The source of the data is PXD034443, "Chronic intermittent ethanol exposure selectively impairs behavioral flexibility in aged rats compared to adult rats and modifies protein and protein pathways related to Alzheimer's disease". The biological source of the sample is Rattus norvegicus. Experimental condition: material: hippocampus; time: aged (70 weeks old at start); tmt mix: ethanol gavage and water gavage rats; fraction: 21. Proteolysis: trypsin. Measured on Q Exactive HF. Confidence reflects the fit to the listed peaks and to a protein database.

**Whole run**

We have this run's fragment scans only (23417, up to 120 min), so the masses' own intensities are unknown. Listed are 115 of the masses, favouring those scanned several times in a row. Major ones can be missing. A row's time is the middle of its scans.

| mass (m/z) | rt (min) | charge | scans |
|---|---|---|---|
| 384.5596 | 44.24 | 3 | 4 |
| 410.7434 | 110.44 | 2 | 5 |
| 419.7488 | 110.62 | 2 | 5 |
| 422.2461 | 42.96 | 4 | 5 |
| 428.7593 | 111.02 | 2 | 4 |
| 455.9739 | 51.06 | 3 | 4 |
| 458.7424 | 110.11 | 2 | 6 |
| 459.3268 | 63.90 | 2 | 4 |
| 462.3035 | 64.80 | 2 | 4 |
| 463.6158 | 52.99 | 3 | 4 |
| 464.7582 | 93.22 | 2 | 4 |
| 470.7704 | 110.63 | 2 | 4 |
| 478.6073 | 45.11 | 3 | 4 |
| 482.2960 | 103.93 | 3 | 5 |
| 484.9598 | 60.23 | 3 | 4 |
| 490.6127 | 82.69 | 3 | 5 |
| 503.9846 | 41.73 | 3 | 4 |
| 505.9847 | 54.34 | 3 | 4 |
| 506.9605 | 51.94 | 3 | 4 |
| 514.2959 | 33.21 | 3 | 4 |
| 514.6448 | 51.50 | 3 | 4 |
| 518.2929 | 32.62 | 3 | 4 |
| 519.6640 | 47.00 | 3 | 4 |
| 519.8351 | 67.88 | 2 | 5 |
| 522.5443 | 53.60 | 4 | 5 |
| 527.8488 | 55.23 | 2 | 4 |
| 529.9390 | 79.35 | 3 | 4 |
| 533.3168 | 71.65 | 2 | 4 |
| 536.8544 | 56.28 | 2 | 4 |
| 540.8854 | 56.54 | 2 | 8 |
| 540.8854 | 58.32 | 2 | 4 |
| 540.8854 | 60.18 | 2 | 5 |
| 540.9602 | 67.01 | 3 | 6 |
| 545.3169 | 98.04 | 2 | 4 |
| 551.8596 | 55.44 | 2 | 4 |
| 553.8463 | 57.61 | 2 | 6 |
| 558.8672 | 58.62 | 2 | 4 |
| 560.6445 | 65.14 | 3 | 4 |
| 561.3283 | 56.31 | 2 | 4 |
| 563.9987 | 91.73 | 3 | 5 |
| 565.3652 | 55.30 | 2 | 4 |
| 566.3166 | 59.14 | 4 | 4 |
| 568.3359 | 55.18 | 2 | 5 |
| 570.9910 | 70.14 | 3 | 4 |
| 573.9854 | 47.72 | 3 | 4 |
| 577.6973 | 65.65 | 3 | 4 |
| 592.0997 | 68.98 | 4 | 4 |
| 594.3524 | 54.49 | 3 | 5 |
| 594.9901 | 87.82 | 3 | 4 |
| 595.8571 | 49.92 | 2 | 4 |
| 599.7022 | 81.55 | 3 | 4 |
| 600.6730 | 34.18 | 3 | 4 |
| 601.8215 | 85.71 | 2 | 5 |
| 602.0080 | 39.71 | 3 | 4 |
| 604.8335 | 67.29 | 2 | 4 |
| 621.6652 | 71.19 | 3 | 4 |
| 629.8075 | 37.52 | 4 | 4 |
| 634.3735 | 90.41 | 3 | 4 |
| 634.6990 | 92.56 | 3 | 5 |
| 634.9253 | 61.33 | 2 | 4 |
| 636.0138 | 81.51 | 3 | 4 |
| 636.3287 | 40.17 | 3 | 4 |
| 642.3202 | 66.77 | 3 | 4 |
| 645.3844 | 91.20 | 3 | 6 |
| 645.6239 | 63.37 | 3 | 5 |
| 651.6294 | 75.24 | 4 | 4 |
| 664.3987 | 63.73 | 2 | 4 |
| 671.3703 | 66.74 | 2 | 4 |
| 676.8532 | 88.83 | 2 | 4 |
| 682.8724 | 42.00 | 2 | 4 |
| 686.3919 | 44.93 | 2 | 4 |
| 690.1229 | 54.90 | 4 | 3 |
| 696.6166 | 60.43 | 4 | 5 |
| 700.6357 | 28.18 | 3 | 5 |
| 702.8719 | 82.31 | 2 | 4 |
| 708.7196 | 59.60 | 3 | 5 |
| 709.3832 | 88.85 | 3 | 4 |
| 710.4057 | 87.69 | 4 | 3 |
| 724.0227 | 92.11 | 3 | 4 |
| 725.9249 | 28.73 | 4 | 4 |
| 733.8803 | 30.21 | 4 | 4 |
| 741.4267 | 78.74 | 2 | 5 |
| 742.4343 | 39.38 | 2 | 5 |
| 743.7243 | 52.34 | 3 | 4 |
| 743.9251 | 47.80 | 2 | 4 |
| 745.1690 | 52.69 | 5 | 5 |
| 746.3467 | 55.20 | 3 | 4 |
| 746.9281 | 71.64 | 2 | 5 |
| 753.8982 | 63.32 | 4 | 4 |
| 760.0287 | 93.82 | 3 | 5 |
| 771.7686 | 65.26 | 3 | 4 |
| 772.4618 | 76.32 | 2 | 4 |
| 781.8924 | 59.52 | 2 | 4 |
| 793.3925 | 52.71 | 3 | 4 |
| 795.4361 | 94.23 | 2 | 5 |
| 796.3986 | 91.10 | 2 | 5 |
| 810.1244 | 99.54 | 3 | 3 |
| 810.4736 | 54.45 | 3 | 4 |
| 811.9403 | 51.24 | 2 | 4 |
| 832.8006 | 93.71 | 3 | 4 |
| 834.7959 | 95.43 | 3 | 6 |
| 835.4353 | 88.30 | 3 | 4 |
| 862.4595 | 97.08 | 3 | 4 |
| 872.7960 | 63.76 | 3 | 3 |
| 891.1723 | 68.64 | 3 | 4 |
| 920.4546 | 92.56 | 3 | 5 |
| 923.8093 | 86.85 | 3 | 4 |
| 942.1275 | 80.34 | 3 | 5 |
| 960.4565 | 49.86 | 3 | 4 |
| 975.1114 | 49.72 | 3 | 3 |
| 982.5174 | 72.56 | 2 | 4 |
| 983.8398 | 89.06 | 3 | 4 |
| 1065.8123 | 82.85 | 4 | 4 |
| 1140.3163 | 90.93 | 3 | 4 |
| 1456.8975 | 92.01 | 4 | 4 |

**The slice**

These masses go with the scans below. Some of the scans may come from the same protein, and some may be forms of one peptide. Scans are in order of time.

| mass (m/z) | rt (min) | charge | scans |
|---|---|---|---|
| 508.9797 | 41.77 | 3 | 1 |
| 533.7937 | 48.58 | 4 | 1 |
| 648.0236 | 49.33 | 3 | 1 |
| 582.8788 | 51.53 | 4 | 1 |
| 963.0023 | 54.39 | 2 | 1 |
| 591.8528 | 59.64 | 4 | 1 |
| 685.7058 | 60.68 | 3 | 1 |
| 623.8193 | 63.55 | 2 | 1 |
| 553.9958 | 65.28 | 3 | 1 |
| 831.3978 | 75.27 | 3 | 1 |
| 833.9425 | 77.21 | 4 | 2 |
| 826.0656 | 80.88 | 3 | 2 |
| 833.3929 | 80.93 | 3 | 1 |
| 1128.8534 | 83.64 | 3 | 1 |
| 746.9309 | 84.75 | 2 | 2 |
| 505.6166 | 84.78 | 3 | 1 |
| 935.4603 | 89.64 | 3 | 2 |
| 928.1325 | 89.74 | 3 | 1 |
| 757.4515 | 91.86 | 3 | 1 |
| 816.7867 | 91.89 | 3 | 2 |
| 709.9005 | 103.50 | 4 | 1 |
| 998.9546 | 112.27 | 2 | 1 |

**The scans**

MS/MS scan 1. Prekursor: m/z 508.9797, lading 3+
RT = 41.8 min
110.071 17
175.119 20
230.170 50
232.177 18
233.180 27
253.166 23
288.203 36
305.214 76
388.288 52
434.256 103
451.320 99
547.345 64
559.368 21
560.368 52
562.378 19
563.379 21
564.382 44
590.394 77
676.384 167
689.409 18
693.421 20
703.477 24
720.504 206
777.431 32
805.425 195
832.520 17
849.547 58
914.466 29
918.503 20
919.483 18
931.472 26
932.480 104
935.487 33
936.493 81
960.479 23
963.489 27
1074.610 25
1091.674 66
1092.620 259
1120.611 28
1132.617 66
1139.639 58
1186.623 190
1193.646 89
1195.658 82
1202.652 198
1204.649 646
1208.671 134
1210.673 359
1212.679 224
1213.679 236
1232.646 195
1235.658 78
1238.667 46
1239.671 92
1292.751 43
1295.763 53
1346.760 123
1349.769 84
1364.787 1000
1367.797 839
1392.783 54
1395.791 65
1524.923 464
Suggested sequence: [TMTpro]-ELEELRK[TMTpro] (0.65); alternatively [TMTpro]-ELEEIRK[TMTpro] (0.25)
Source protein: Gamma-tubulin complex component (Tubgcp2, A6HXD6)
Fragment matches under the best match: 1524.923 = prec; 720.504 = y3; 805.425 = b4; 676.384 = b3; 434.256 = b1; 451.320 = y1; 590.394 = y2-NH3; 305.214 = cleaved tag; 1091.674 = y6; 547.345 = b2; 849.547 = y4; 777.431 = a4; 1074.610 = b6; 703.477 = y3-NH3; 918.503 = b5; 832.520 = y4-NH3

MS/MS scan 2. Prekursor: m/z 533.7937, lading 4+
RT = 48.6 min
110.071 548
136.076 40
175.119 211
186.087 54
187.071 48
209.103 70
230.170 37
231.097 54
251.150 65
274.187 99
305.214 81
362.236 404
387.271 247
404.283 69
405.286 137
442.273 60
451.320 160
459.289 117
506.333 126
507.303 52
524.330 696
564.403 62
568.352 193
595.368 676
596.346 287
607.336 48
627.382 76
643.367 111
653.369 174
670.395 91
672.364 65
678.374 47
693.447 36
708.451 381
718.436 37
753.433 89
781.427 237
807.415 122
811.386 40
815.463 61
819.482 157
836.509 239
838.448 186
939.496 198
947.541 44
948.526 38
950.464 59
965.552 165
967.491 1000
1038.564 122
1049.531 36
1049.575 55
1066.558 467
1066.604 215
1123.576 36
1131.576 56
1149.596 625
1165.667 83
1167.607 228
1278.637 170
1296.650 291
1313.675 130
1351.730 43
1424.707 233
Suggested sequence: [TMTpro]-GPHGQGEVTEQLAHLVR (0.99)
Source protein: ubiquitinyl hydrolase 1 (Usp31, D3ZU27)
Fragment matches: 967.491 = b7; 524.330 = y4; 595.368 = y5; 1149.596 = b9-H2O; 110.071 = immonium H; 1066.558 = b8; 362.236 = b1; 708.451 = y6; 1296.650 = b10; 596.346 = b3; 387.271 = y3; 836.509 = y7; 781.427 = b5; 1424.707 = b11; 1167.607 = b9; 1066.604 = y9; 175.119 = y1; 939.496 = a7; 568.352 = a3; 838.448 = b6; 653.369 = b4; 1278.637 = b10-H2O; 965.552 = y8; 819.482 = y7-NH3; 1038.564 = a8; 459.289 = b2; 274.187 = y2; 753.433 = a5; 1165.667 = y10; 305.214 = cleaved tag; 209.103 = int(AH); 251.150 = int(HL); 950.464 = b7-NH3; 1049.575 = y9-NH3; 186.087 = int(GQ); 231.097 = int(TE); 507.303 = y4-NH3; 187.071 = int(GE); 947.541 = y8-H2O; 1351.730 = y12; 948.526 = y8-NH3; 1049.531 = b8-NH3

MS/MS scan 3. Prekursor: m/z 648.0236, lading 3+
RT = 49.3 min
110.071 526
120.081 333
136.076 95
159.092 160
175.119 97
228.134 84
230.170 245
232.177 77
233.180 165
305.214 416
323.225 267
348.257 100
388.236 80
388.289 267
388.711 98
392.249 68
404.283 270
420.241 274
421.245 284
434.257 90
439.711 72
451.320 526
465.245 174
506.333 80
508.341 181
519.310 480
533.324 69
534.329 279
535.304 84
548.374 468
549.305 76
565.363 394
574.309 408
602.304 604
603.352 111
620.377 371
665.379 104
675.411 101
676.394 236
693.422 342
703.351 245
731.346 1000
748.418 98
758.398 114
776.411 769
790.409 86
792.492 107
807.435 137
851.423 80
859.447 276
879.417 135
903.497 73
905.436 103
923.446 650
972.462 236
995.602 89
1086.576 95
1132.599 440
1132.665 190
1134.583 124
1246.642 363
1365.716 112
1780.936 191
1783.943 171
Suggested sequence: [TMTpro]-VDEQM[Oxidation]LNVQNK[TMTpro] (0.99)
Source protein: Tubulin beta-4B chain (Tubb4b, Q6P9T8) (or a close relative)
Fragment matches: 776.411 = b4; 923.446 = b5; 451.320 = y1; 519.310 = b2; 305.214 = cleaved tag; 565.363 = y2; 693.422 = y3; 859.447 = b5-CH4SO; 404.283 = b1; 676.394 = y3-NH3; 758.398 = b4-H2O; 792.492 = y4; 905.436 = b5-H2O; 675.411 = y3-H2O; 748.418 = a4; 1086.576 = b7-CH4SO; 388.236 = y4-NH3++

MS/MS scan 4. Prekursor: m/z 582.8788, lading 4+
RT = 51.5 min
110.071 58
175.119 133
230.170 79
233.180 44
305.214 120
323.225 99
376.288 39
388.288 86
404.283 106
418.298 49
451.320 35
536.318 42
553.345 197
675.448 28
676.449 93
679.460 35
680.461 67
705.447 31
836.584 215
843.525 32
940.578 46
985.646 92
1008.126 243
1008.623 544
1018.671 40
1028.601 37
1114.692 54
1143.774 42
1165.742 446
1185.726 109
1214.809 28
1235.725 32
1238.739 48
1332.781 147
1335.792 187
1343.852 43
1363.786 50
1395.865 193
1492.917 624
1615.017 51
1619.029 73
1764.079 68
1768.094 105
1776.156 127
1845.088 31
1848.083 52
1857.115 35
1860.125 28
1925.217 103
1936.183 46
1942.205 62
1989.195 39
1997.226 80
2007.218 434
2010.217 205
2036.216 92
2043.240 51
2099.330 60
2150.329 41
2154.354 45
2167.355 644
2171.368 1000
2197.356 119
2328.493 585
Suggested sequence: [TMTpro]-VK[TMTpro]PPIAEK[TMTpro]PPLAR (0.99)
Source protein: NHS-like 2 (Nhsl2, A0ABK0LAX7)
Fragment matches: 1492.917 = y11; 2328.493 = prec; 836.584 = b2; 553.345 = y5; 1395.865 = y10; 175.119 = y1; 1776.156 = b8; 305.214 = cleaved tag; 1185.726 = y8; 404.283 = b1; 1925.217 = y12; 985.646 = y6; 1114.692 = y7; 940.578 = int(PPIAEK[TMTpro]); 1343.852 = b7; 536.318 = y5-NH3; 1143.774 = b5; 376.288 = a1; 843.525 = int(PIAEK[TMTpro]); 1214.809 = b6

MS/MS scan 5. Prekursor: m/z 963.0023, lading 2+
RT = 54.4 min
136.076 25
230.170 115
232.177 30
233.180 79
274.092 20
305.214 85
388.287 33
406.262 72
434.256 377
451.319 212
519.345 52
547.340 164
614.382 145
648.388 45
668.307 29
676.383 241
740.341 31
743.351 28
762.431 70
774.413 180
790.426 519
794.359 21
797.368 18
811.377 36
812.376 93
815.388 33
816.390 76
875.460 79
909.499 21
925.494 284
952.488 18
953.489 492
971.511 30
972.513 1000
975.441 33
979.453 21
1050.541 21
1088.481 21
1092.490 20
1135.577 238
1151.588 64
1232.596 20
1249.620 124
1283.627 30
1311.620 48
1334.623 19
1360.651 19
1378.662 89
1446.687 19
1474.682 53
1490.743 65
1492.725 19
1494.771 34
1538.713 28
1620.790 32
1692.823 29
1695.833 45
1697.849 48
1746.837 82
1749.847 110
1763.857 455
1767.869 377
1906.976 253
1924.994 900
Suggested sequence: [TMTpro]-EIENYPTC[Carbamidomethyl]YK[TMTpro] (0.99)
Source protein: Gamma-soluble NSF attachment protein (Napg, A6IXL2)
Fragment matches: 972.513 = y5; 1924.994 = prec; 790.426 = b4; 953.489 = b5; 434.256 = b1; 925.494 = a5; 676.383 = b3; 1135.577 = y6; 451.319 = y1; 774.413 = y3; 547.340 = b2; 614.382 = y2; 1249.620 = y7; 1378.662 = y8; 305.214 = cleaved tag; 875.460 = y4; 406.262 = a1; 762.431 = a4; 1151.588 = b7; 1474.682 = b9; 519.345 = a2; 1311.620 = b8; 648.388 = a3; 1283.627 = a8; 136.076 = immonium Y; 1050.541 = b6; 1232.596 = y7-NH3; 1446.687 = a9; 1360.651 = y8-H2O

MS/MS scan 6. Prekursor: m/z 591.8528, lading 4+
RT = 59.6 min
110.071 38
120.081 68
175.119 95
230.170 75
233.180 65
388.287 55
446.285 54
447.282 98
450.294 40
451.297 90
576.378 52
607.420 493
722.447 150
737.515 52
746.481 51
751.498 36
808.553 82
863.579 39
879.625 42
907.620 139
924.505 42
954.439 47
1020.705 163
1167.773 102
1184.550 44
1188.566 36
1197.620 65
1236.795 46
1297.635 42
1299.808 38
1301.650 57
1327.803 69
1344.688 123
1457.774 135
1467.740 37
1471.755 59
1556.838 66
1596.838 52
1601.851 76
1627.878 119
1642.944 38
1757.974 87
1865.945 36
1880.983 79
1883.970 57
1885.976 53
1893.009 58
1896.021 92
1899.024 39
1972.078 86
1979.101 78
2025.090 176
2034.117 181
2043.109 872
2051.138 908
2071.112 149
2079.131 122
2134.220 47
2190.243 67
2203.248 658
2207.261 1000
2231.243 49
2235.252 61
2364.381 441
Suggested sequence: [TMTpro]-K[TMTpro]AVLFC[Carbamidomethyl]LSDDK[TMTpro]R (0.99)
Source protein: Cofilin 2, muscle (Predicted), isoform CRA_b (Cfl2, A6HBL2)
Fragment matches: 607.420 = y2; 2364.381 = prec; 1020.705 = b4; 722.447 = y3; 907.620 = b3; 1457.774 = y9; 1344.688 = y8; 1627.878 = y11; 1167.773 = b5; 175.119 = y1; 1757.974 = b10; 808.553 = b2; 1327.803 = b6; 120.081 = immonium F; 1556.838 = y10; 1197.620 = y7; 737.515 = b1; 879.625 = a3; 924.505 = y5; 1299.808 = a6; 1642.944 = b9

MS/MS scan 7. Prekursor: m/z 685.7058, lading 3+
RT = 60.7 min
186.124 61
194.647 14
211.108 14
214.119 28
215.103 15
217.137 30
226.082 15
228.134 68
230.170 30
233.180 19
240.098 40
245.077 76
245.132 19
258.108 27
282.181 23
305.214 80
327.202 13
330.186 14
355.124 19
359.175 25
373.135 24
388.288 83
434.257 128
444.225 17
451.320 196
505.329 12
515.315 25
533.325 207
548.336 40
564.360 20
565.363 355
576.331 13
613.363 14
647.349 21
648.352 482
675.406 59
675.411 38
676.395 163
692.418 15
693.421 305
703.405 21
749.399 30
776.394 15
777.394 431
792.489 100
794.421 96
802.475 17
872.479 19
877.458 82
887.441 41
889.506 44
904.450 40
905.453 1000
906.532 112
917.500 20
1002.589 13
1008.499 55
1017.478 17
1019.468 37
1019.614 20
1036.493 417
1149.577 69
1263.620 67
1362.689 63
Compared with scan 3, this peptide measures about 113.05 Da heavier. Recurring here: that scan's y1, y2, y3 and y4. Moved by the same mass: scan 3's b5 to 1036.493 (b6 here).
Suggested sequence: [TMTpro]-EVDEQMLNVQNK[TMTpro] (0.99)
Source protein: Tubulin beta-4B chain (Tubb4b, Q6P9T8) (or a close relative)
Fragment matches: 905.453 = b5; 648.352 = b3; 777.394 = b4; 1036.493 = b6; 565.363 = y2; 693.421 = y3; 533.325 = b2; 451.320 = y1; 676.395 = y3-NH3; 434.257 = b1; 906.532 = y5; 792.489 = y4; 877.458 = a5; 305.214 = cleaved tag; 245.077 = int(DE); 1149.577 = b7; 228.134 = int(LN); 1263.620 = b8; 1362.689 = b9; 186.124 = int(NV-CO); 1008.499 = a6; 889.506 = y5-NH3; 887.441 = b5-H2O; 548.336 = y2-NH3; 240.098 = int(EQ-H2O); 675.411 = y3-H2O; 1019.468 = b6-NH3; 749.399 = a4; 217.137 = int(ML-CO); 214.119 = int(NV); 258.108 = int(EQ); 515.315 = b2-H2O; 359.175 = int(MLN); 373.135 = int(DEQ); 1019.614 = y6; 245.132 = int(ML); 355.124 = int(DEQ-H2O); 215.103 = int(VD); 327.202 = int(LNV); 1002.589 = y6-NH3; 505.329 = a2

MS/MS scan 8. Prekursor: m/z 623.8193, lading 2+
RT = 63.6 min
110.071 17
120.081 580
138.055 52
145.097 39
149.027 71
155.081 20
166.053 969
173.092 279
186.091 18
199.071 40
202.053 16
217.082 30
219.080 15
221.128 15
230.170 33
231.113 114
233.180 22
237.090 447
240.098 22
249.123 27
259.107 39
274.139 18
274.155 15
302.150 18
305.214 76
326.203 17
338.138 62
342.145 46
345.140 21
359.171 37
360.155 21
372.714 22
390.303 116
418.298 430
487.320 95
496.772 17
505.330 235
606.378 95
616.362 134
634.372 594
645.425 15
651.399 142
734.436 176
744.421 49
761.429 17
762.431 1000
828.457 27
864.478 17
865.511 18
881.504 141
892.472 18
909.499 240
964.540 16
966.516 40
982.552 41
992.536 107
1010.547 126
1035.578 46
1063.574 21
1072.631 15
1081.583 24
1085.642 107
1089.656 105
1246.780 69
Suggested sequence: [TMTpro]-ISEQFTAM[Oxidation] (0.99)
Source protein: Tubulin beta-4B chain (Tubb4b, Q6P9T8) (or a close relative)
Fragment matches: 762.431 = b4; 166.053 = y1; 634.372 = b3; 120.081 = immonium F; 237.090 = y2; 418.298 = b1; 173.092 = y2-CH4SO; 909.499 = b5; 505.330 = b2; 734.436 = a4; 881.504 = a5; 616.362 = b3-H2O; 1010.547 = b6; 390.303 = a1; 231.113 = int(FT-H2O); 992.536 = b6-H2O; 487.320 = b2-H2O; 606.378 = a3; 305.214 = cleaved tag; 338.138 = y3; 744.421 = b4-H2O; 982.552 = a6; 199.071 = int(SE-H2O); 217.082 = int(SE); 249.123 = int(FT); 1081.583 = b7; 1063.574 = b7-H2O; 345.140 = int(SEQ); 892.472 = b5-NH3; 274.139 = y3-CH4SO; 221.128 = int(FT-CO); 219.080 = y2-H2O

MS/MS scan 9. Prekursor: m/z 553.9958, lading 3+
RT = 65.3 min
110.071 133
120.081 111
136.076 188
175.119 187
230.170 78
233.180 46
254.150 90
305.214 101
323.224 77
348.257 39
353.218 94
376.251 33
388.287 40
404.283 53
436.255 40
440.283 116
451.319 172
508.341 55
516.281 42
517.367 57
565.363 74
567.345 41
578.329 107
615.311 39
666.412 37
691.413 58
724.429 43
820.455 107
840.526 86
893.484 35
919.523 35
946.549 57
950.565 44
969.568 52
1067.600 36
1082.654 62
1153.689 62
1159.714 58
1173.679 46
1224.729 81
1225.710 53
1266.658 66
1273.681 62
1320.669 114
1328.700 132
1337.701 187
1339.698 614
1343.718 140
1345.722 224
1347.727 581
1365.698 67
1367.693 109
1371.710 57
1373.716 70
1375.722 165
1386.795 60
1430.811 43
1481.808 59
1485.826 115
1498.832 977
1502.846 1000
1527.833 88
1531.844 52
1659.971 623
Suggested sequence: [TMTpro]-MAALAYNLGK[TMTpro] (0.90)
Source protein: N-acetylneuraminate (7)9-O-acetyltransferase (Casd1, M0R6Q0)
Fragment matches: 1659.971 = prec; 136.076 = immonium Y; 451.319 = y1; 578.329 = b3; 305.214 = cleaved tag; 1224.729 = y9; 1082.654 = y7; 1153.689 = y8; 691.413 = b4; 508.341 = y2; 969.568 = y6; 436.255 = b1

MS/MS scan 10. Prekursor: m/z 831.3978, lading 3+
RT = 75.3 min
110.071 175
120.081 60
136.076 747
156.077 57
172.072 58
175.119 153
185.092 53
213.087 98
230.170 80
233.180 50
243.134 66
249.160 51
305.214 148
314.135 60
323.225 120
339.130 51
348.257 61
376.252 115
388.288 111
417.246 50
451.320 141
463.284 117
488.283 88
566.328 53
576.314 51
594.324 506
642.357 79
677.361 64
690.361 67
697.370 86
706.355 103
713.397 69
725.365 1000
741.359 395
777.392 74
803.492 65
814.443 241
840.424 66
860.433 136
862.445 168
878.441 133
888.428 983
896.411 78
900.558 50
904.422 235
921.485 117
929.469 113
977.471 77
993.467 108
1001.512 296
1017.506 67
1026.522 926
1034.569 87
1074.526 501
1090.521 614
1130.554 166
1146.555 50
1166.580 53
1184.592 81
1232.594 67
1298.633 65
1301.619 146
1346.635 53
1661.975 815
Suggested sequence: [TMTpro]-ASMMYLENGTPDTAAM[Oxidation]ALER (0.99)
Source protein: Gamma-soluble NSF attachment protein (Napg, A6IXL2)
Fragment matches: 725.365 = b4; 888.428 = b5; 1026.522 = y10-CH4SO; 136.076 = immonium Y; 1090.521 = y10; 594.324 = b3; 1001.512 = b6; 814.443 = y8-CH4SO; 1130.554 = b7; 175.119 = y1; 305.214 = cleaved tag; 1301.619 = b9; 860.433 = y8-H2O; 878.441 = y8; 463.284 = b2; 376.252 = b1; 929.469 = y9-CH4SO; 993.467 = y9; 706.355 = y6; 213.087 = int(PD); 488.283 = y4; 697.370 = a4; 1184.592 = y12-CH4SO; 642.357 = y6-CH4SO; 777.392 = y7; 713.397 = y7-CH4SO; 243.134 = int(LE); 1298.633 = y13-CH4SO; 348.257 = a1; 314.135 = int(TPD); 172.072 = int(NG); 185.092 = int(PD-CO); 566.328 = a3; 576.314 = b3-H2O; 417.246 = y3

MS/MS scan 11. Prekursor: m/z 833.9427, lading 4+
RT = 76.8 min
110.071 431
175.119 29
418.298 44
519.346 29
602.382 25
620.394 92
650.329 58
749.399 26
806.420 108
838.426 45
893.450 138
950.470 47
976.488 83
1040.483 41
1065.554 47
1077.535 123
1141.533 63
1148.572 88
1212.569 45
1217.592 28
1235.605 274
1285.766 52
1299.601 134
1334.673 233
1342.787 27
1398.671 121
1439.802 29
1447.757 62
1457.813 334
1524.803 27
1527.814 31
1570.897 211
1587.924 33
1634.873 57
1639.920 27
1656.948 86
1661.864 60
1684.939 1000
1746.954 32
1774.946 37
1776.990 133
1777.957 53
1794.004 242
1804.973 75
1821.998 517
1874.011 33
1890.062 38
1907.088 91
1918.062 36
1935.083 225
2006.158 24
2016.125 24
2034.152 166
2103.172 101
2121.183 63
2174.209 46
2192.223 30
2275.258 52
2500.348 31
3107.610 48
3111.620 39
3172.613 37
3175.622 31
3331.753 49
Suggested sequence: no reliable match

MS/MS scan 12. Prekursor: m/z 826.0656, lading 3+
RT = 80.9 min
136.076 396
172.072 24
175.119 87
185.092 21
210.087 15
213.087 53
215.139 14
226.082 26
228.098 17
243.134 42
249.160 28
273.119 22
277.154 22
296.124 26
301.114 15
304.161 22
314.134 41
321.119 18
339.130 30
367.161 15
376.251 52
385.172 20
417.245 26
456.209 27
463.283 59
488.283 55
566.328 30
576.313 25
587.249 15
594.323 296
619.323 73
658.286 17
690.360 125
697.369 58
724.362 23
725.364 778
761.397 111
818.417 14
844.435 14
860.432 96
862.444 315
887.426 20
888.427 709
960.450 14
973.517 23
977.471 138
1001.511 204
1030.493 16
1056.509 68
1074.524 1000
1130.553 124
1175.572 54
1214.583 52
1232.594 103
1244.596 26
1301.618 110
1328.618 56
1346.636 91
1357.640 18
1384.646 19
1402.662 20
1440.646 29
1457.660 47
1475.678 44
Relative to scan 10, this peptide measures about 16.00 Da lighter. The peaks in common include scan 10's b4, b5, b6, b7, b9, y1, y3 and y4. Moved by the same mass: that scan's y6 to 690.360, y7 to 761.397, y8 to 862.444, y9 to 977.471, y10 to 1074.524.
Suggested sequence: [TMTpro]-ASMMYLENGTPDTAAMALER (0.99)
Source protein: Gamma-soluble NSF attachment protein (Napg, A6IXL2)
Fragment matches: 1074.524 = y10; 725.364 = b4; 888.427 = b5; 136.076 = immonium Y; 862.444 = y8; 594.323 = b3; 1001.511 = b6; 977.471 = y9; 690.360 = y6; 1130.553 = b7; 761.397 = y7; 1301.618 = b9; 1232.594 = y12; 860.432 = a5; 1346.636 = y13; 175.119 = y1; 619.323 = y5; 1056.509 = y10-H2O; 463.283 = b2; 697.369 = a4; 1328.618 = y13-H2O; 488.283 = y4; 1175.572 = y11; 213.087 = int(PD); 376.251 = b1; 1214.583 = y12-H2O; 1457.660 = y14-H2O; 1475.678 = y14; 243.134 = int(LE); 314.134 = int(TPD); 566.328 = a3; 249.160 = int(YL-CO); 456.209 = int(PDTAA); 417.245 = y3; 296.124 = int(TPD-H2O); 1244.596 = b8; 576.313 = b3-H2O; 172.072 = int(NG); 973.517 = a6; 277.154 = int(YL); 273.119 = int(NGT); 304.161 = y2; 185.092 = int(PD-CO); 385.172 = int(PDTA); 1402.662 = b10; 1384.646 = b10-H2O; 301.114 = int(ENG); 587.249 = int(PDTAAM); 844.435 = y8-H2O; 960.450 = y9-NH3; 215.139 = int(LE-CO)

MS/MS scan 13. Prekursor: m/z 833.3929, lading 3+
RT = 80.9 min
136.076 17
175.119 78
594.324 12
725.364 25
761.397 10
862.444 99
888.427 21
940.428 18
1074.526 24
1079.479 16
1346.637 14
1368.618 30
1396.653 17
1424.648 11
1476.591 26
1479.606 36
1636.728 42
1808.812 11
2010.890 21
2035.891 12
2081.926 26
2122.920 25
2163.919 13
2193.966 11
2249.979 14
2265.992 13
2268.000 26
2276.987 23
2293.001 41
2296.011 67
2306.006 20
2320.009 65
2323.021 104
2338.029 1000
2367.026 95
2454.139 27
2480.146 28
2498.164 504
Relative to scan 12, the neutral mass is about 21.98 Da heavier. Shared peaks include that scan's b3, b4, b5, y1, y7, y8, y10 and y13. Shifted by that mass: that scan's b10 to 1424.648.
Suggested sequence: [TMTpro]-ASMMYLENGTPDTAAMALER and a sodium ion in place of a proton (+21.982 Da), position not fixed by the fragments (0.90)
Source protein: Gamma-soluble NSF attachment protein (Napg, A6IXL2)
Fragment matches: 2498.164 = prec; 862.444 = y8; 175.119 = y1; 1636.728 = b12; 2081.926 = b17; 725.364 = b4; 2122.920 = y19; 1074.526 = y10; 2010.890 = b16; 888.427 = b5; 1396.653 = a10; 136.076 = immonium Y; 1346.637 = y13; 2035.891 = y18; 594.324 = b3; 1424.648 = b10; 1808.812 = b14; 761.397 = y7

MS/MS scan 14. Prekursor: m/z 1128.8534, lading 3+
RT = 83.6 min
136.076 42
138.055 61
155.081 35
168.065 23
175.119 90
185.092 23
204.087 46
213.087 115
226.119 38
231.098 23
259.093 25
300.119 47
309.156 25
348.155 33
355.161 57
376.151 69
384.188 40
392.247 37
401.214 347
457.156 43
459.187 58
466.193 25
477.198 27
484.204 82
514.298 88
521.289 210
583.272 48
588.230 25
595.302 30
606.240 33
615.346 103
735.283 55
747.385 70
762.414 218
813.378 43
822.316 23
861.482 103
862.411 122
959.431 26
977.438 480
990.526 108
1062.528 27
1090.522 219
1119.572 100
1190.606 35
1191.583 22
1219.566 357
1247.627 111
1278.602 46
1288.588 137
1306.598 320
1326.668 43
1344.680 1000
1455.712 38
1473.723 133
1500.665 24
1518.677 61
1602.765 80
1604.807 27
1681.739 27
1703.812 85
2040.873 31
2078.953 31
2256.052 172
Suggested sequence: [TMTpro]-SEPEDDIESPDYTEEPGAEEVFTLPER (0.99)
Source protein: NHS-like 2 (Nhsl2, A0ABK0LAX7)
Fragment matches: 1344.680 = y12; 977.438 = b6; 1219.566 = b8; 401.214 = y3; 1306.598 = b9; 1090.522 = b7; 762.414 = y6; 521.289 = b2; 1288.588 = b9-H2O; 1473.723 = y13; 862.411 = b5; 213.087 = int(PD); 1247.627 = y11; 990.526 = y8; 861.482 = y7; 615.346 = y5; 1119.572 = y9; 175.119 = y1; 514.298 = y4; 1703.812 = y15; 484.204 = int(PGAEE); 1602.765 = y14; 747.385 = b4; 376.151 = int(PDY); 1518.677 = b11; 355.161 = int(EPGA); 735.283 = int(PDYTEE); 583.272 = int(PGAEEV); 300.119 = int(SPD); 1278.602 = a9; 1326.668 = y12-H2O; 457.156 = int(PEDD); 136.076 = immonium Y; 384.188 = y3-NH3; 226.119 = int(PGA); 1455.712 = y13-H2O; 392.247 = b1; 155.081 = int(PG); 1190.606 = y10; 606.240 = int(PDYTE); 2040.873 = b15; 2078.953 = y18; 477.198 = int(PDYT); 1062.528 = a7; 1681.739 = b12; 959.431 = b6-H2O; 259.093 = int(EE); 1500.665 = b11-H2O; 185.092 = int(SP); 231.098 = int(TE)

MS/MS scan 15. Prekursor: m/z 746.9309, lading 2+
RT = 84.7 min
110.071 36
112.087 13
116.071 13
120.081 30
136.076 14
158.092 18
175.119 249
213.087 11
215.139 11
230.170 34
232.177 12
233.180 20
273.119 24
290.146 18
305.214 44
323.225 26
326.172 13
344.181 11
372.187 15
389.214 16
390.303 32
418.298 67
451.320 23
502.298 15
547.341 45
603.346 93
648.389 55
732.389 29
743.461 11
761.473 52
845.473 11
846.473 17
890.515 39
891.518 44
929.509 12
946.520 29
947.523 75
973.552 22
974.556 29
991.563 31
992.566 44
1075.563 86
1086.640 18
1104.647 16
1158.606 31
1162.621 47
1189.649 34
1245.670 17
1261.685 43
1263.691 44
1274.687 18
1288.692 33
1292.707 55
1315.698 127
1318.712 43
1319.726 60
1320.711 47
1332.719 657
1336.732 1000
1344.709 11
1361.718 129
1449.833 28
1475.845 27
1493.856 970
Suggested sequence: [TMTpro]-LETLETIVDR (0.99)
Source protein: Protein kinase AMP-activated non-catalytic subunit gamma 2 (Prkag2, A0A140UHX4)
Fragment matches: 175.119 = y1; 603.346 = y5; 1075.563 = y9; 418.298 = b1; 648.389 = b3; 761.473 = b4; 547.341 = b2; 305.214 = cleaved tag; 890.515 = b5; 390.303 = a1; 991.563 = b6; 732.389 = y6; 946.520 = y8; 273.119 = y2-NH3; 973.552 = b6-H2O; 158.092 = y1-NH3; 1086.640 = b7-H2O; 290.146 = y2; 1104.647 = b7; 389.214 = y3; 502.298 = y4; 372.187 = y3-NH3; 326.172 = int(ETL-H2O); 112.087 = immonium R-NH3; 845.473 = y7; 743.461 = b4-H2O; 344.181 = int(ETL)

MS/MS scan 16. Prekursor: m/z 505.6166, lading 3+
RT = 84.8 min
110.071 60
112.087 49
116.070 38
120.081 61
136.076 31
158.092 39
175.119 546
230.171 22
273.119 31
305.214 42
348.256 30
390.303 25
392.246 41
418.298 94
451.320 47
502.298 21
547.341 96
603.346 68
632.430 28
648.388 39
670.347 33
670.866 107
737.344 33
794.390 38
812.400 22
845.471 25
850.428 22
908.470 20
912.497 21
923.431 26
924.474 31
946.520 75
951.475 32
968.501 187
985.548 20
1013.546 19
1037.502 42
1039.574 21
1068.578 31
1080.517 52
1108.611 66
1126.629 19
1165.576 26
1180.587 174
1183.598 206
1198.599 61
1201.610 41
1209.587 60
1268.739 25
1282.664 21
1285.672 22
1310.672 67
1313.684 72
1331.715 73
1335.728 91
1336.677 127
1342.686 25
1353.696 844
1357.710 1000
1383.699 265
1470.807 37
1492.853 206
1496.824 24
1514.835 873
Compared with scan 15, the neutral mass is about 21.98 Da heavier. Recurring here: that scan's b1, b2, b3, y1, y4 and y5. Moved by the same mass: scan 15's b5 to 912.497, b6 to 1013.546, b7 to 1126.629, y8 to 968.501.
Suggested sequence: [TMTpro]-LETLETIVDR + a sodium ion in place of a proton (+21.982 Da) (site open) (0.90)
Source protein: Protein kinase AMP-activated non-catalytic subunit gamma 2 (Prkag2, A0A140UHX4)
Fragment matches: 1514.835 = prec; 175.119 = y1; 968.501 = y8; 547.341 = b2; 418.298 = b1; 603.346 = y5; 1108.611 = b7-H2O; 1080.517 = y9-NH3; 112.087 = immonium R-NH3; 305.214 = cleaved tag; 648.388 = b3; 158.092 = y1-NH3; 737.344 = y6-NH3; 951.475 = y8-NH3; 273.119 = y2-NH3; 390.303 = a1; 850.428 = y7-NH3; 912.497 = b5; 502.298 = y4; 985.548 = a6; 1013.546 = b6; 1126.629 = b7

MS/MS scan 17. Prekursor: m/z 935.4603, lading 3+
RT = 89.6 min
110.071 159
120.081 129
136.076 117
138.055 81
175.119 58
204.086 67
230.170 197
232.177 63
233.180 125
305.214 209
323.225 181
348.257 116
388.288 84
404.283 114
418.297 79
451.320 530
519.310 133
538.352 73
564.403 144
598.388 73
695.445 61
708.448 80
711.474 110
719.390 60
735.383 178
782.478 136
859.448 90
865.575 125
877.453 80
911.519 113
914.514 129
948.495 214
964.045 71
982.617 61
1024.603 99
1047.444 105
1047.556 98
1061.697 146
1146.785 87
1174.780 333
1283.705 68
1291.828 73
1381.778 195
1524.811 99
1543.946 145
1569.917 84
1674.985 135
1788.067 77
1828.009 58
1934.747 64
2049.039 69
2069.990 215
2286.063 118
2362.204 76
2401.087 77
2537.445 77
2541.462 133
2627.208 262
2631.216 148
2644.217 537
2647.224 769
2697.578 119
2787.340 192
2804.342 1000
Suggested sequence: [TMTpro]-VDTDGNGYISC[Carbamidomethyl]NELNDLFK[TMTpro] and a sodium ion in place of a proton (+21.982 Da), position not fixed by the fragments (0.40)
Source protein: Lymphocyte cytosolic protein 1 (Lcp1, A0A8I6G984), if the peptide is right
Fragment matches: 451.320 = y1; 2069.990 = y15; 305.214 = cleaved tag; 735.383 = b4; 519.310 = b2; 120.081 = immonium F; 2286.063 = y17; 136.076 = immonium Y; 404.283 = b1; 711.474 = y3; 2401.087 = y18; 598.388 = y2

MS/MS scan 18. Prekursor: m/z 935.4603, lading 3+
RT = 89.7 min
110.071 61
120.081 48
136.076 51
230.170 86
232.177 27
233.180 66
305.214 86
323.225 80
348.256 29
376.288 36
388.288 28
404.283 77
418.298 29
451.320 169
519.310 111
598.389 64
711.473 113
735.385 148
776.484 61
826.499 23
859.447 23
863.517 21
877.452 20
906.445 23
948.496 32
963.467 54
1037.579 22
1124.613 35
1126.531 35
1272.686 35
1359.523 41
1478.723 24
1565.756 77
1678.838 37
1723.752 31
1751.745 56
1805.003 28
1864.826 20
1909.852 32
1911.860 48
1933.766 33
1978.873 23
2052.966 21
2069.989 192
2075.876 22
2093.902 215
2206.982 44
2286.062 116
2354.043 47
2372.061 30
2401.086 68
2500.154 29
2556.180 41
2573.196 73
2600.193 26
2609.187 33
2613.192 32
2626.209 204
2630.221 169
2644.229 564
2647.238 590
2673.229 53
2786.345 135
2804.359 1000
Suggested sequence: [TMTpro]-VDTDGNGYISC[Carbamidomethyl]NELNDLFK[TMTpro] and a sodium ion in place of a proton (+21.982 Da), position not fixed by the fragments (0.90)
Source protein: Lymphocyte cytosolic protein 1 (Lcp1, A0A8I6G984)
Fragment matches: 2804.359 = prec; 2093.902 = b16; 2069.989 = y15; 451.320 = y1; 735.385 = b4; 2286.062 = y17; 711.473 = y3; 519.310 = b2; 305.214 = cleaved tag; 404.283 = b1; 1565.756 = y10; 2401.086 = y18; 598.389 = y2; 1751.745 = b13; 963.467 = b7; 136.076 = immonium Y; 120.081 = immonium F; 2354.043 = b18; 2206.982 = b17; 1678.838 = y11; 376.288 = a1; 1126.531 = b8; 1723.752 = a13; 1478.723 = y9; 1978.873 = b15; 826.499 = y4; 906.445 = b6; 2075.876 = b16-H2O; 2052.966 = y15-NH3; 1864.826 = b14

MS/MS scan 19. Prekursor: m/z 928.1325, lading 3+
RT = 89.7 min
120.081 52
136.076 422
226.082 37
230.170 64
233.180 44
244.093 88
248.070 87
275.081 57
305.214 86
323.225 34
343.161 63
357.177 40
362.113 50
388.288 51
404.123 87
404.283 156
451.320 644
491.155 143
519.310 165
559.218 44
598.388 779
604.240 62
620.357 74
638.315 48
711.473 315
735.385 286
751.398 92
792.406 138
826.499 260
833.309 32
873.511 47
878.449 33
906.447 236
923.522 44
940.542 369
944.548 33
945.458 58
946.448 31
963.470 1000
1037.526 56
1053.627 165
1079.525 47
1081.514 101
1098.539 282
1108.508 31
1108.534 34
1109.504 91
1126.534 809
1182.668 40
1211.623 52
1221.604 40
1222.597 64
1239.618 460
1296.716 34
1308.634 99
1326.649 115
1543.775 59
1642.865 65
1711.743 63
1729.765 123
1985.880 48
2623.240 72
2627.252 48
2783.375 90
Relative to scan 18, this peptide measures about 21.98 Da lighter. The peaks in common include scan 18's b4, b6, b7, b8, y1, y2, y3 and y4. Moved by the same mass: scan 18's b13 to 1729.765, y10 to 1543.775.
Suggested sequence: [TMTpro]-VDTDGNGYISC[Carbamidomethyl]NELNDLFK[TMTpro] (0.99)
Source protein: Lymphocyte cytosolic protein 1 (Lcp1, A0A8I6G984)
Fragment matches: 963.470 = b7; 1126.534 = b8; 598.388 = y2; 451.320 = y1; 1239.618 = b9; 136.076 = immonium Y; 940.542 = y5; 711.473 = y3; 735.385 = b4; 1098.539 = a8; 826.499 = y4; 906.447 = b6; 519.310 = b2; 1053.627 = y6; 404.283 = b1; 491.155 = int(SC[Carbamidomethyl]NE); 792.406 = b5; 1729.765 = b13; 1326.649 = b10; 1308.634 = b10-H2O; 1109.504 = b8-NH3; 244.093 = int(NE); 404.123 = int(C[Carbamidomethyl]NE); 248.070 = int(SC[Carbamidomethyl]); 305.214 = cleaved tag; 620.357 = b3; 1222.597 = b9-NH3; 1711.743 = b13-H2O; 343.161 = int(LND); 1543.775 = y10; 945.458 = b7-H2O; 275.081 = int(C[Carbamidomethyl]N); 120.081 = immonium F; 1211.623 = a9; 362.113 = int(SC[Carbamidomethyl]N); 923.522 = y5-NH3; 357.177 = int(NEL); 1182.668 = y7; 1221.604 = b9-H2O; 226.082 = int(NE-H2O); 1296.716 = y8; 878.449 = a6; 946.448 = b7-NH3

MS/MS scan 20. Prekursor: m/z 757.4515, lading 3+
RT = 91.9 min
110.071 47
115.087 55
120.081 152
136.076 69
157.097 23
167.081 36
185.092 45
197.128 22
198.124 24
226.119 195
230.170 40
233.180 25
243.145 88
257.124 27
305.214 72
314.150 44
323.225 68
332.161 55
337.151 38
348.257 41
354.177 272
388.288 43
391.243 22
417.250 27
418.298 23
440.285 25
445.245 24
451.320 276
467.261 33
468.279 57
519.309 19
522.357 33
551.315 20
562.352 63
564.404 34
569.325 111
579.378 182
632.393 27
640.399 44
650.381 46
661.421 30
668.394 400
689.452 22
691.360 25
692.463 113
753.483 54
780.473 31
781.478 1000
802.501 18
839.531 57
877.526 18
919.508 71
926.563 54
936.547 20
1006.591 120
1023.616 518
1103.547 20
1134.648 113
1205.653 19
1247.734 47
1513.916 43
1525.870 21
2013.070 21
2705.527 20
Suggested sequence: [TMTpro]-YTVLPQQIPSFLQK[TMTpro] (0.99)
Source protein: Gamma-tubulin complex component (Tubgcp2, A6HXD6)
Fragment matches: 781.478 = b4; 1023.616 = y6; 668.394 = b3; 451.320 = y1; 354.177 = int(PQQ); 226.119 = int(PQ); 579.378 = y2; 120.081 = immonium F; 1006.591 = b6; 1134.648 = b7; 692.463 = y3; 569.325 = b2; 305.214 = cleaved tag; 136.076 = immonium Y; 562.352 = y2-NH3; 839.531 = y4; 468.279 = b1; 332.161 = int(PSF); 926.563 = y5; 753.483 = a4; 1247.734 = b8; 650.381 = b3-H2O; 185.092 = int(PS); 314.150 = int(PSF-H2O); 640.399 = a3; 167.081 = int(PS-H2O); 467.261 = int(LPQQ); 257.124 = int(QQ); 440.285 = a1; 198.124 = int(PQ-CO); 445.245 = int(IPSF); 157.097 = int(PS-CO); 551.315 = b2-H2O

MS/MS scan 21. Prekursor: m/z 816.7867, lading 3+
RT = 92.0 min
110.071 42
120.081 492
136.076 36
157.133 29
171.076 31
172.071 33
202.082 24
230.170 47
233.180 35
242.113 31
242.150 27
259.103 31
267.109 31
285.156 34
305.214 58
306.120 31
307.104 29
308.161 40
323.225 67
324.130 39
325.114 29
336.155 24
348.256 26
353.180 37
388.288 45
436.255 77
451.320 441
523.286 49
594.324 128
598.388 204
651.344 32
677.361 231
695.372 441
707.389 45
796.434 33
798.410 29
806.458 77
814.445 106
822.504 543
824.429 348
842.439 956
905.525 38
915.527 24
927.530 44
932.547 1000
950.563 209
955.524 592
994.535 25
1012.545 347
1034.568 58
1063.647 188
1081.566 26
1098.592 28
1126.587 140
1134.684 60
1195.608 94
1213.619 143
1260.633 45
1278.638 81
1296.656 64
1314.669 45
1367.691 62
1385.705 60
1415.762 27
Suggested sequence: [TMTpro]-MSATFIGNSTAIQE[Dehydrated]LFK[TMTpro] (0.90)
Source protein: Tubulin beta-4B chain (Tubb4b, Q6P9T8) (or a close relative)
Fragment matches: 932.547 = y5-H2O; 842.439 = b5; 955.524 = b6; 822.504 = y4; 120.081 = immonium F; 451.320 = y1; 695.372 = b4; 824.429 = b5-H2O; 1012.545 = b7; 677.361 = b4-H2O; 950.563 = y5; 598.388 = y2; 1063.647 = y6; 1213.619 = b9; 1126.587 = b8; 594.324 = b3; 814.445 = a5; 1195.608 = b9-H2O; 436.255 = b1; 1296.656 = b10-H2O; 1367.691 = b11-H2O; 1385.705 = b11; 1134.684 = y7; 305.214 = cleaved tag; 523.286 = b2; 1314.669 = b10; 927.530 = a6; 353.180 = int(IQE[Dehydrated]); 285.156 = int(IGN); 172.071 = int(GN); 259.103 = int(GNS); 1098.592 = a8; 242.150 = int(IQ); 994.535 = b7-H2O; 202.082 = int(NS)

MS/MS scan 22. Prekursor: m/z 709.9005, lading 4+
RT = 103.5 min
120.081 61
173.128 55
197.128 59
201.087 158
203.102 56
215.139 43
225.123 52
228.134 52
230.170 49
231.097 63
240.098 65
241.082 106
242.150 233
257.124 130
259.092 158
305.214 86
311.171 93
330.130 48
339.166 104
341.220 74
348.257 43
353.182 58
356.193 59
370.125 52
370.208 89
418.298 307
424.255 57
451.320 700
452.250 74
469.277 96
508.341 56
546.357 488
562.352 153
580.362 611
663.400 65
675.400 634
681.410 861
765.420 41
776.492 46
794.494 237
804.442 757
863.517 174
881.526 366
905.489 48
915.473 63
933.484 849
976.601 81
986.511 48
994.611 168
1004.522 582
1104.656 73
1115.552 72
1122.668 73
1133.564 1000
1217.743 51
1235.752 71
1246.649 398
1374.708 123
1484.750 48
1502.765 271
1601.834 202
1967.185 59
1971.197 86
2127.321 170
Suggested sequence: [TMTpro]-LQEEEAELQQVLQLSLTEK[TMTpro] (0.99)
Source protein: Ankyrin repeat domain 13a (Ankrd13a, A0A8I5ZL63)
Fragment matches: 1133.564 = b7; 681.410 = y3; 933.484 = b5; 804.442 = b4; 451.320 = y1; 675.400 = b3; 580.362 = y2; 1004.522 = b6; 546.357 = b2; 1246.649 = b8; 881.526 = y5; 418.298 = b1; 1502.765 = b10; 794.494 = y4; 242.150 = int(LQ); 1601.834 = b11; 863.517 = y5-H2O; 994.611 = y6; 259.092 = int(EE); 201.087 = int(EA); 562.352 = y2-H2O; 257.124 = int(QQ); 1374.708 = b9; 241.082 = int(EE-H2O); 469.277 = int(LQQV); 370.208 = int(LQQ); 305.214 = cleaved tag; 976.601 = y6-H2O; 341.220 = int(QVL); 1104.656 = y7-H2O; 1122.668 = y7; 1115.552 = b7-H2O; 1235.752 = y8; 663.400 = y3-H2O; 231.097 = int(TE); 915.473 = b5-H2O; 356.193 = int(QQV); 197.128 = int(LT-H2O); 203.102 = int(TE-CO); 228.134 = int(QV); 1217.743 = y8-H2O; 1484.750 = b10-H2O; 330.130 = int(EEA); 905.489 = a5; 986.511 = b6-H2O; 215.139 = int(LT)

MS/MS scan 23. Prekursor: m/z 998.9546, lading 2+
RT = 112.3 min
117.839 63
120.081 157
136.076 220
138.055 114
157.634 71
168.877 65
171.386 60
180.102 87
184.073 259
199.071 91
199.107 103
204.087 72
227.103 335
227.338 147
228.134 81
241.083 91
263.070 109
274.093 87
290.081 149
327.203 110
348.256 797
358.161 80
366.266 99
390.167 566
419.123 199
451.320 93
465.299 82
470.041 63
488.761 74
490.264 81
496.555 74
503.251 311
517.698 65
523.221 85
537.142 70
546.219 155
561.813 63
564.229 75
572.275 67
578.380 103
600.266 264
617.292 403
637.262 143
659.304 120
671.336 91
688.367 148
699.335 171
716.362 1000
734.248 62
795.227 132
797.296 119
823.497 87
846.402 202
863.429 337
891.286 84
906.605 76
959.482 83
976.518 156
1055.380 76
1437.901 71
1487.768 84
Suggested sequence: unknown

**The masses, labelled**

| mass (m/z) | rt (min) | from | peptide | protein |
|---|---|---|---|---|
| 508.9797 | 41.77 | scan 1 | [TMTpro]-ELEELRK[TMTpro] (I or L uncertain) | Tubgcp2 |
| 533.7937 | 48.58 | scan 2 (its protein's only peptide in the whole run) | [TMTpro]-GPHGQGEVTEQLAHLVR | Usp31 (rests on one peptide) |
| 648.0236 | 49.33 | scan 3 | [TMTpro]-VDEQM[Oxidation]LNVQNK[TMTpro] | Tubb4b (or a close relative) |
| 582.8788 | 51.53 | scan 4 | [TMTpro]-VK[TMTpro]PPIAEK[TMTpro]PPLAR | Nhsl2 |
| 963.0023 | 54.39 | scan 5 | [TMTpro]-EIENYPTC[Carbamidomethyl]YK[TMTpro] | Napg |
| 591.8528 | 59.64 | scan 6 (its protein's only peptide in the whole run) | [TMTpro]-K[TMTpro]AVLFC[Carbamidomethyl]LSDDK[TMTpro]R | Cfl2 (rests on one peptide) |
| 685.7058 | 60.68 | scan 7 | [TMTpro]-EVDEQMLNVQNK[TMTpro] | Tubb4b (or a close relative) |
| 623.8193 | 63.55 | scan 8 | [TMTpro]-ISEQFTAM[Oxidation] | Tubb4b (or a close relative) |
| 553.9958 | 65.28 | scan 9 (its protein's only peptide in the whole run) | [TMTpro]-MAALAYNLGK[TMTpro] | Casd1 (rests on one peptide) |
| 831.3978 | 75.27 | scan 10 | [TMTpro]-ASMMYLENGTPDTAAM[Oxidation]ALER | Napg |
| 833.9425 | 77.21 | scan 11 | unknown | - |
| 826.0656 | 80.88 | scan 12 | [TMTpro]-ASMMYLENGTPDTAAMALER | Napg |
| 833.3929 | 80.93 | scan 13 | [TMTpro]-ASMMYLENGTPDTAAMALER and a sodium ion in place of a proton (+21.982 Da), position not fixed by the fragments | Napg |
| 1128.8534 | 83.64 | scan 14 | [TMTpro]-SEPEDDIESPDYTEEPGAEEVFTLPER | Nhsl2 |
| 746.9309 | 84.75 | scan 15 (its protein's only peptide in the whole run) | [TMTpro]-LETLETIVDR | Prkag2 (rests on one peptide) |
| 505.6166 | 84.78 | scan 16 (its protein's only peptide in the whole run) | [TMTpro]-LETLETIVDR and a sodium ion in place of a proton (+21.982 Da), position not fixed by the fragments | Prkag2 (rests on one peptide) |
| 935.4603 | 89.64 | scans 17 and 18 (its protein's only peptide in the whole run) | [TMTpro]-VDTDGNGYISC[Carbamidomethyl]NELNDLFK[TMTpro] plus a sodium ion in place of a proton (+21.982 Da), site not determined | Lcp1 (rests on one peptide) |
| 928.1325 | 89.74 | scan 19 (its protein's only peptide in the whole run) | [TMTpro]-VDTDGNGYISC[Carbamidomethyl]NELNDLFK[TMTpro] | Lcp1 (rests on one peptide) |
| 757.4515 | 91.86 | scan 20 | [TMTpro]-YTVLPQQIPSFLQK[TMTpro] | Tubgcp2 |
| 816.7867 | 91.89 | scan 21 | [TMTpro]-MSATFIGNSTAIQE[Dehydrated]LFK[TMTpro] | Tubb4b (or a close relative) |
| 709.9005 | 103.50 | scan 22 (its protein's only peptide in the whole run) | [TMTpro]-LQEEEAELQQVLQLSLTEK[TMTpro] | Ankrd13a (rests on one peptide) |
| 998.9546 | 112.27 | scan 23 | unknown | - |

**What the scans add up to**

- Scans 1 and 20: 2 peptides of Gamma-tubulin complex component (Tubgcp2, A6HXD6). These scans cover residues 133-139 and 432-445 of its 905 residues.
- Scans 3, 7, 8 and 21: 4 peptides of Tubulin beta-4B chain (Tubb4b, Q6P9T8). These scans cover residues 325-336, 363-379 and 381-388 of its 445 residues. Each could also come from a close relative.
- Scans 4 and 14: 2 peptides of NHS-like 2 (Nhsl2, A0ABK0LAX7). These scans cover residues 861-887 and 889-901 of its 1247 residues.
- Scans 5, 10, 12 and 13: 2 peptides of Gamma-soluble NSF attachment protein (Napg, A6IXL2). These scans cover residues 101-120 and 186-195 of its 312 residues.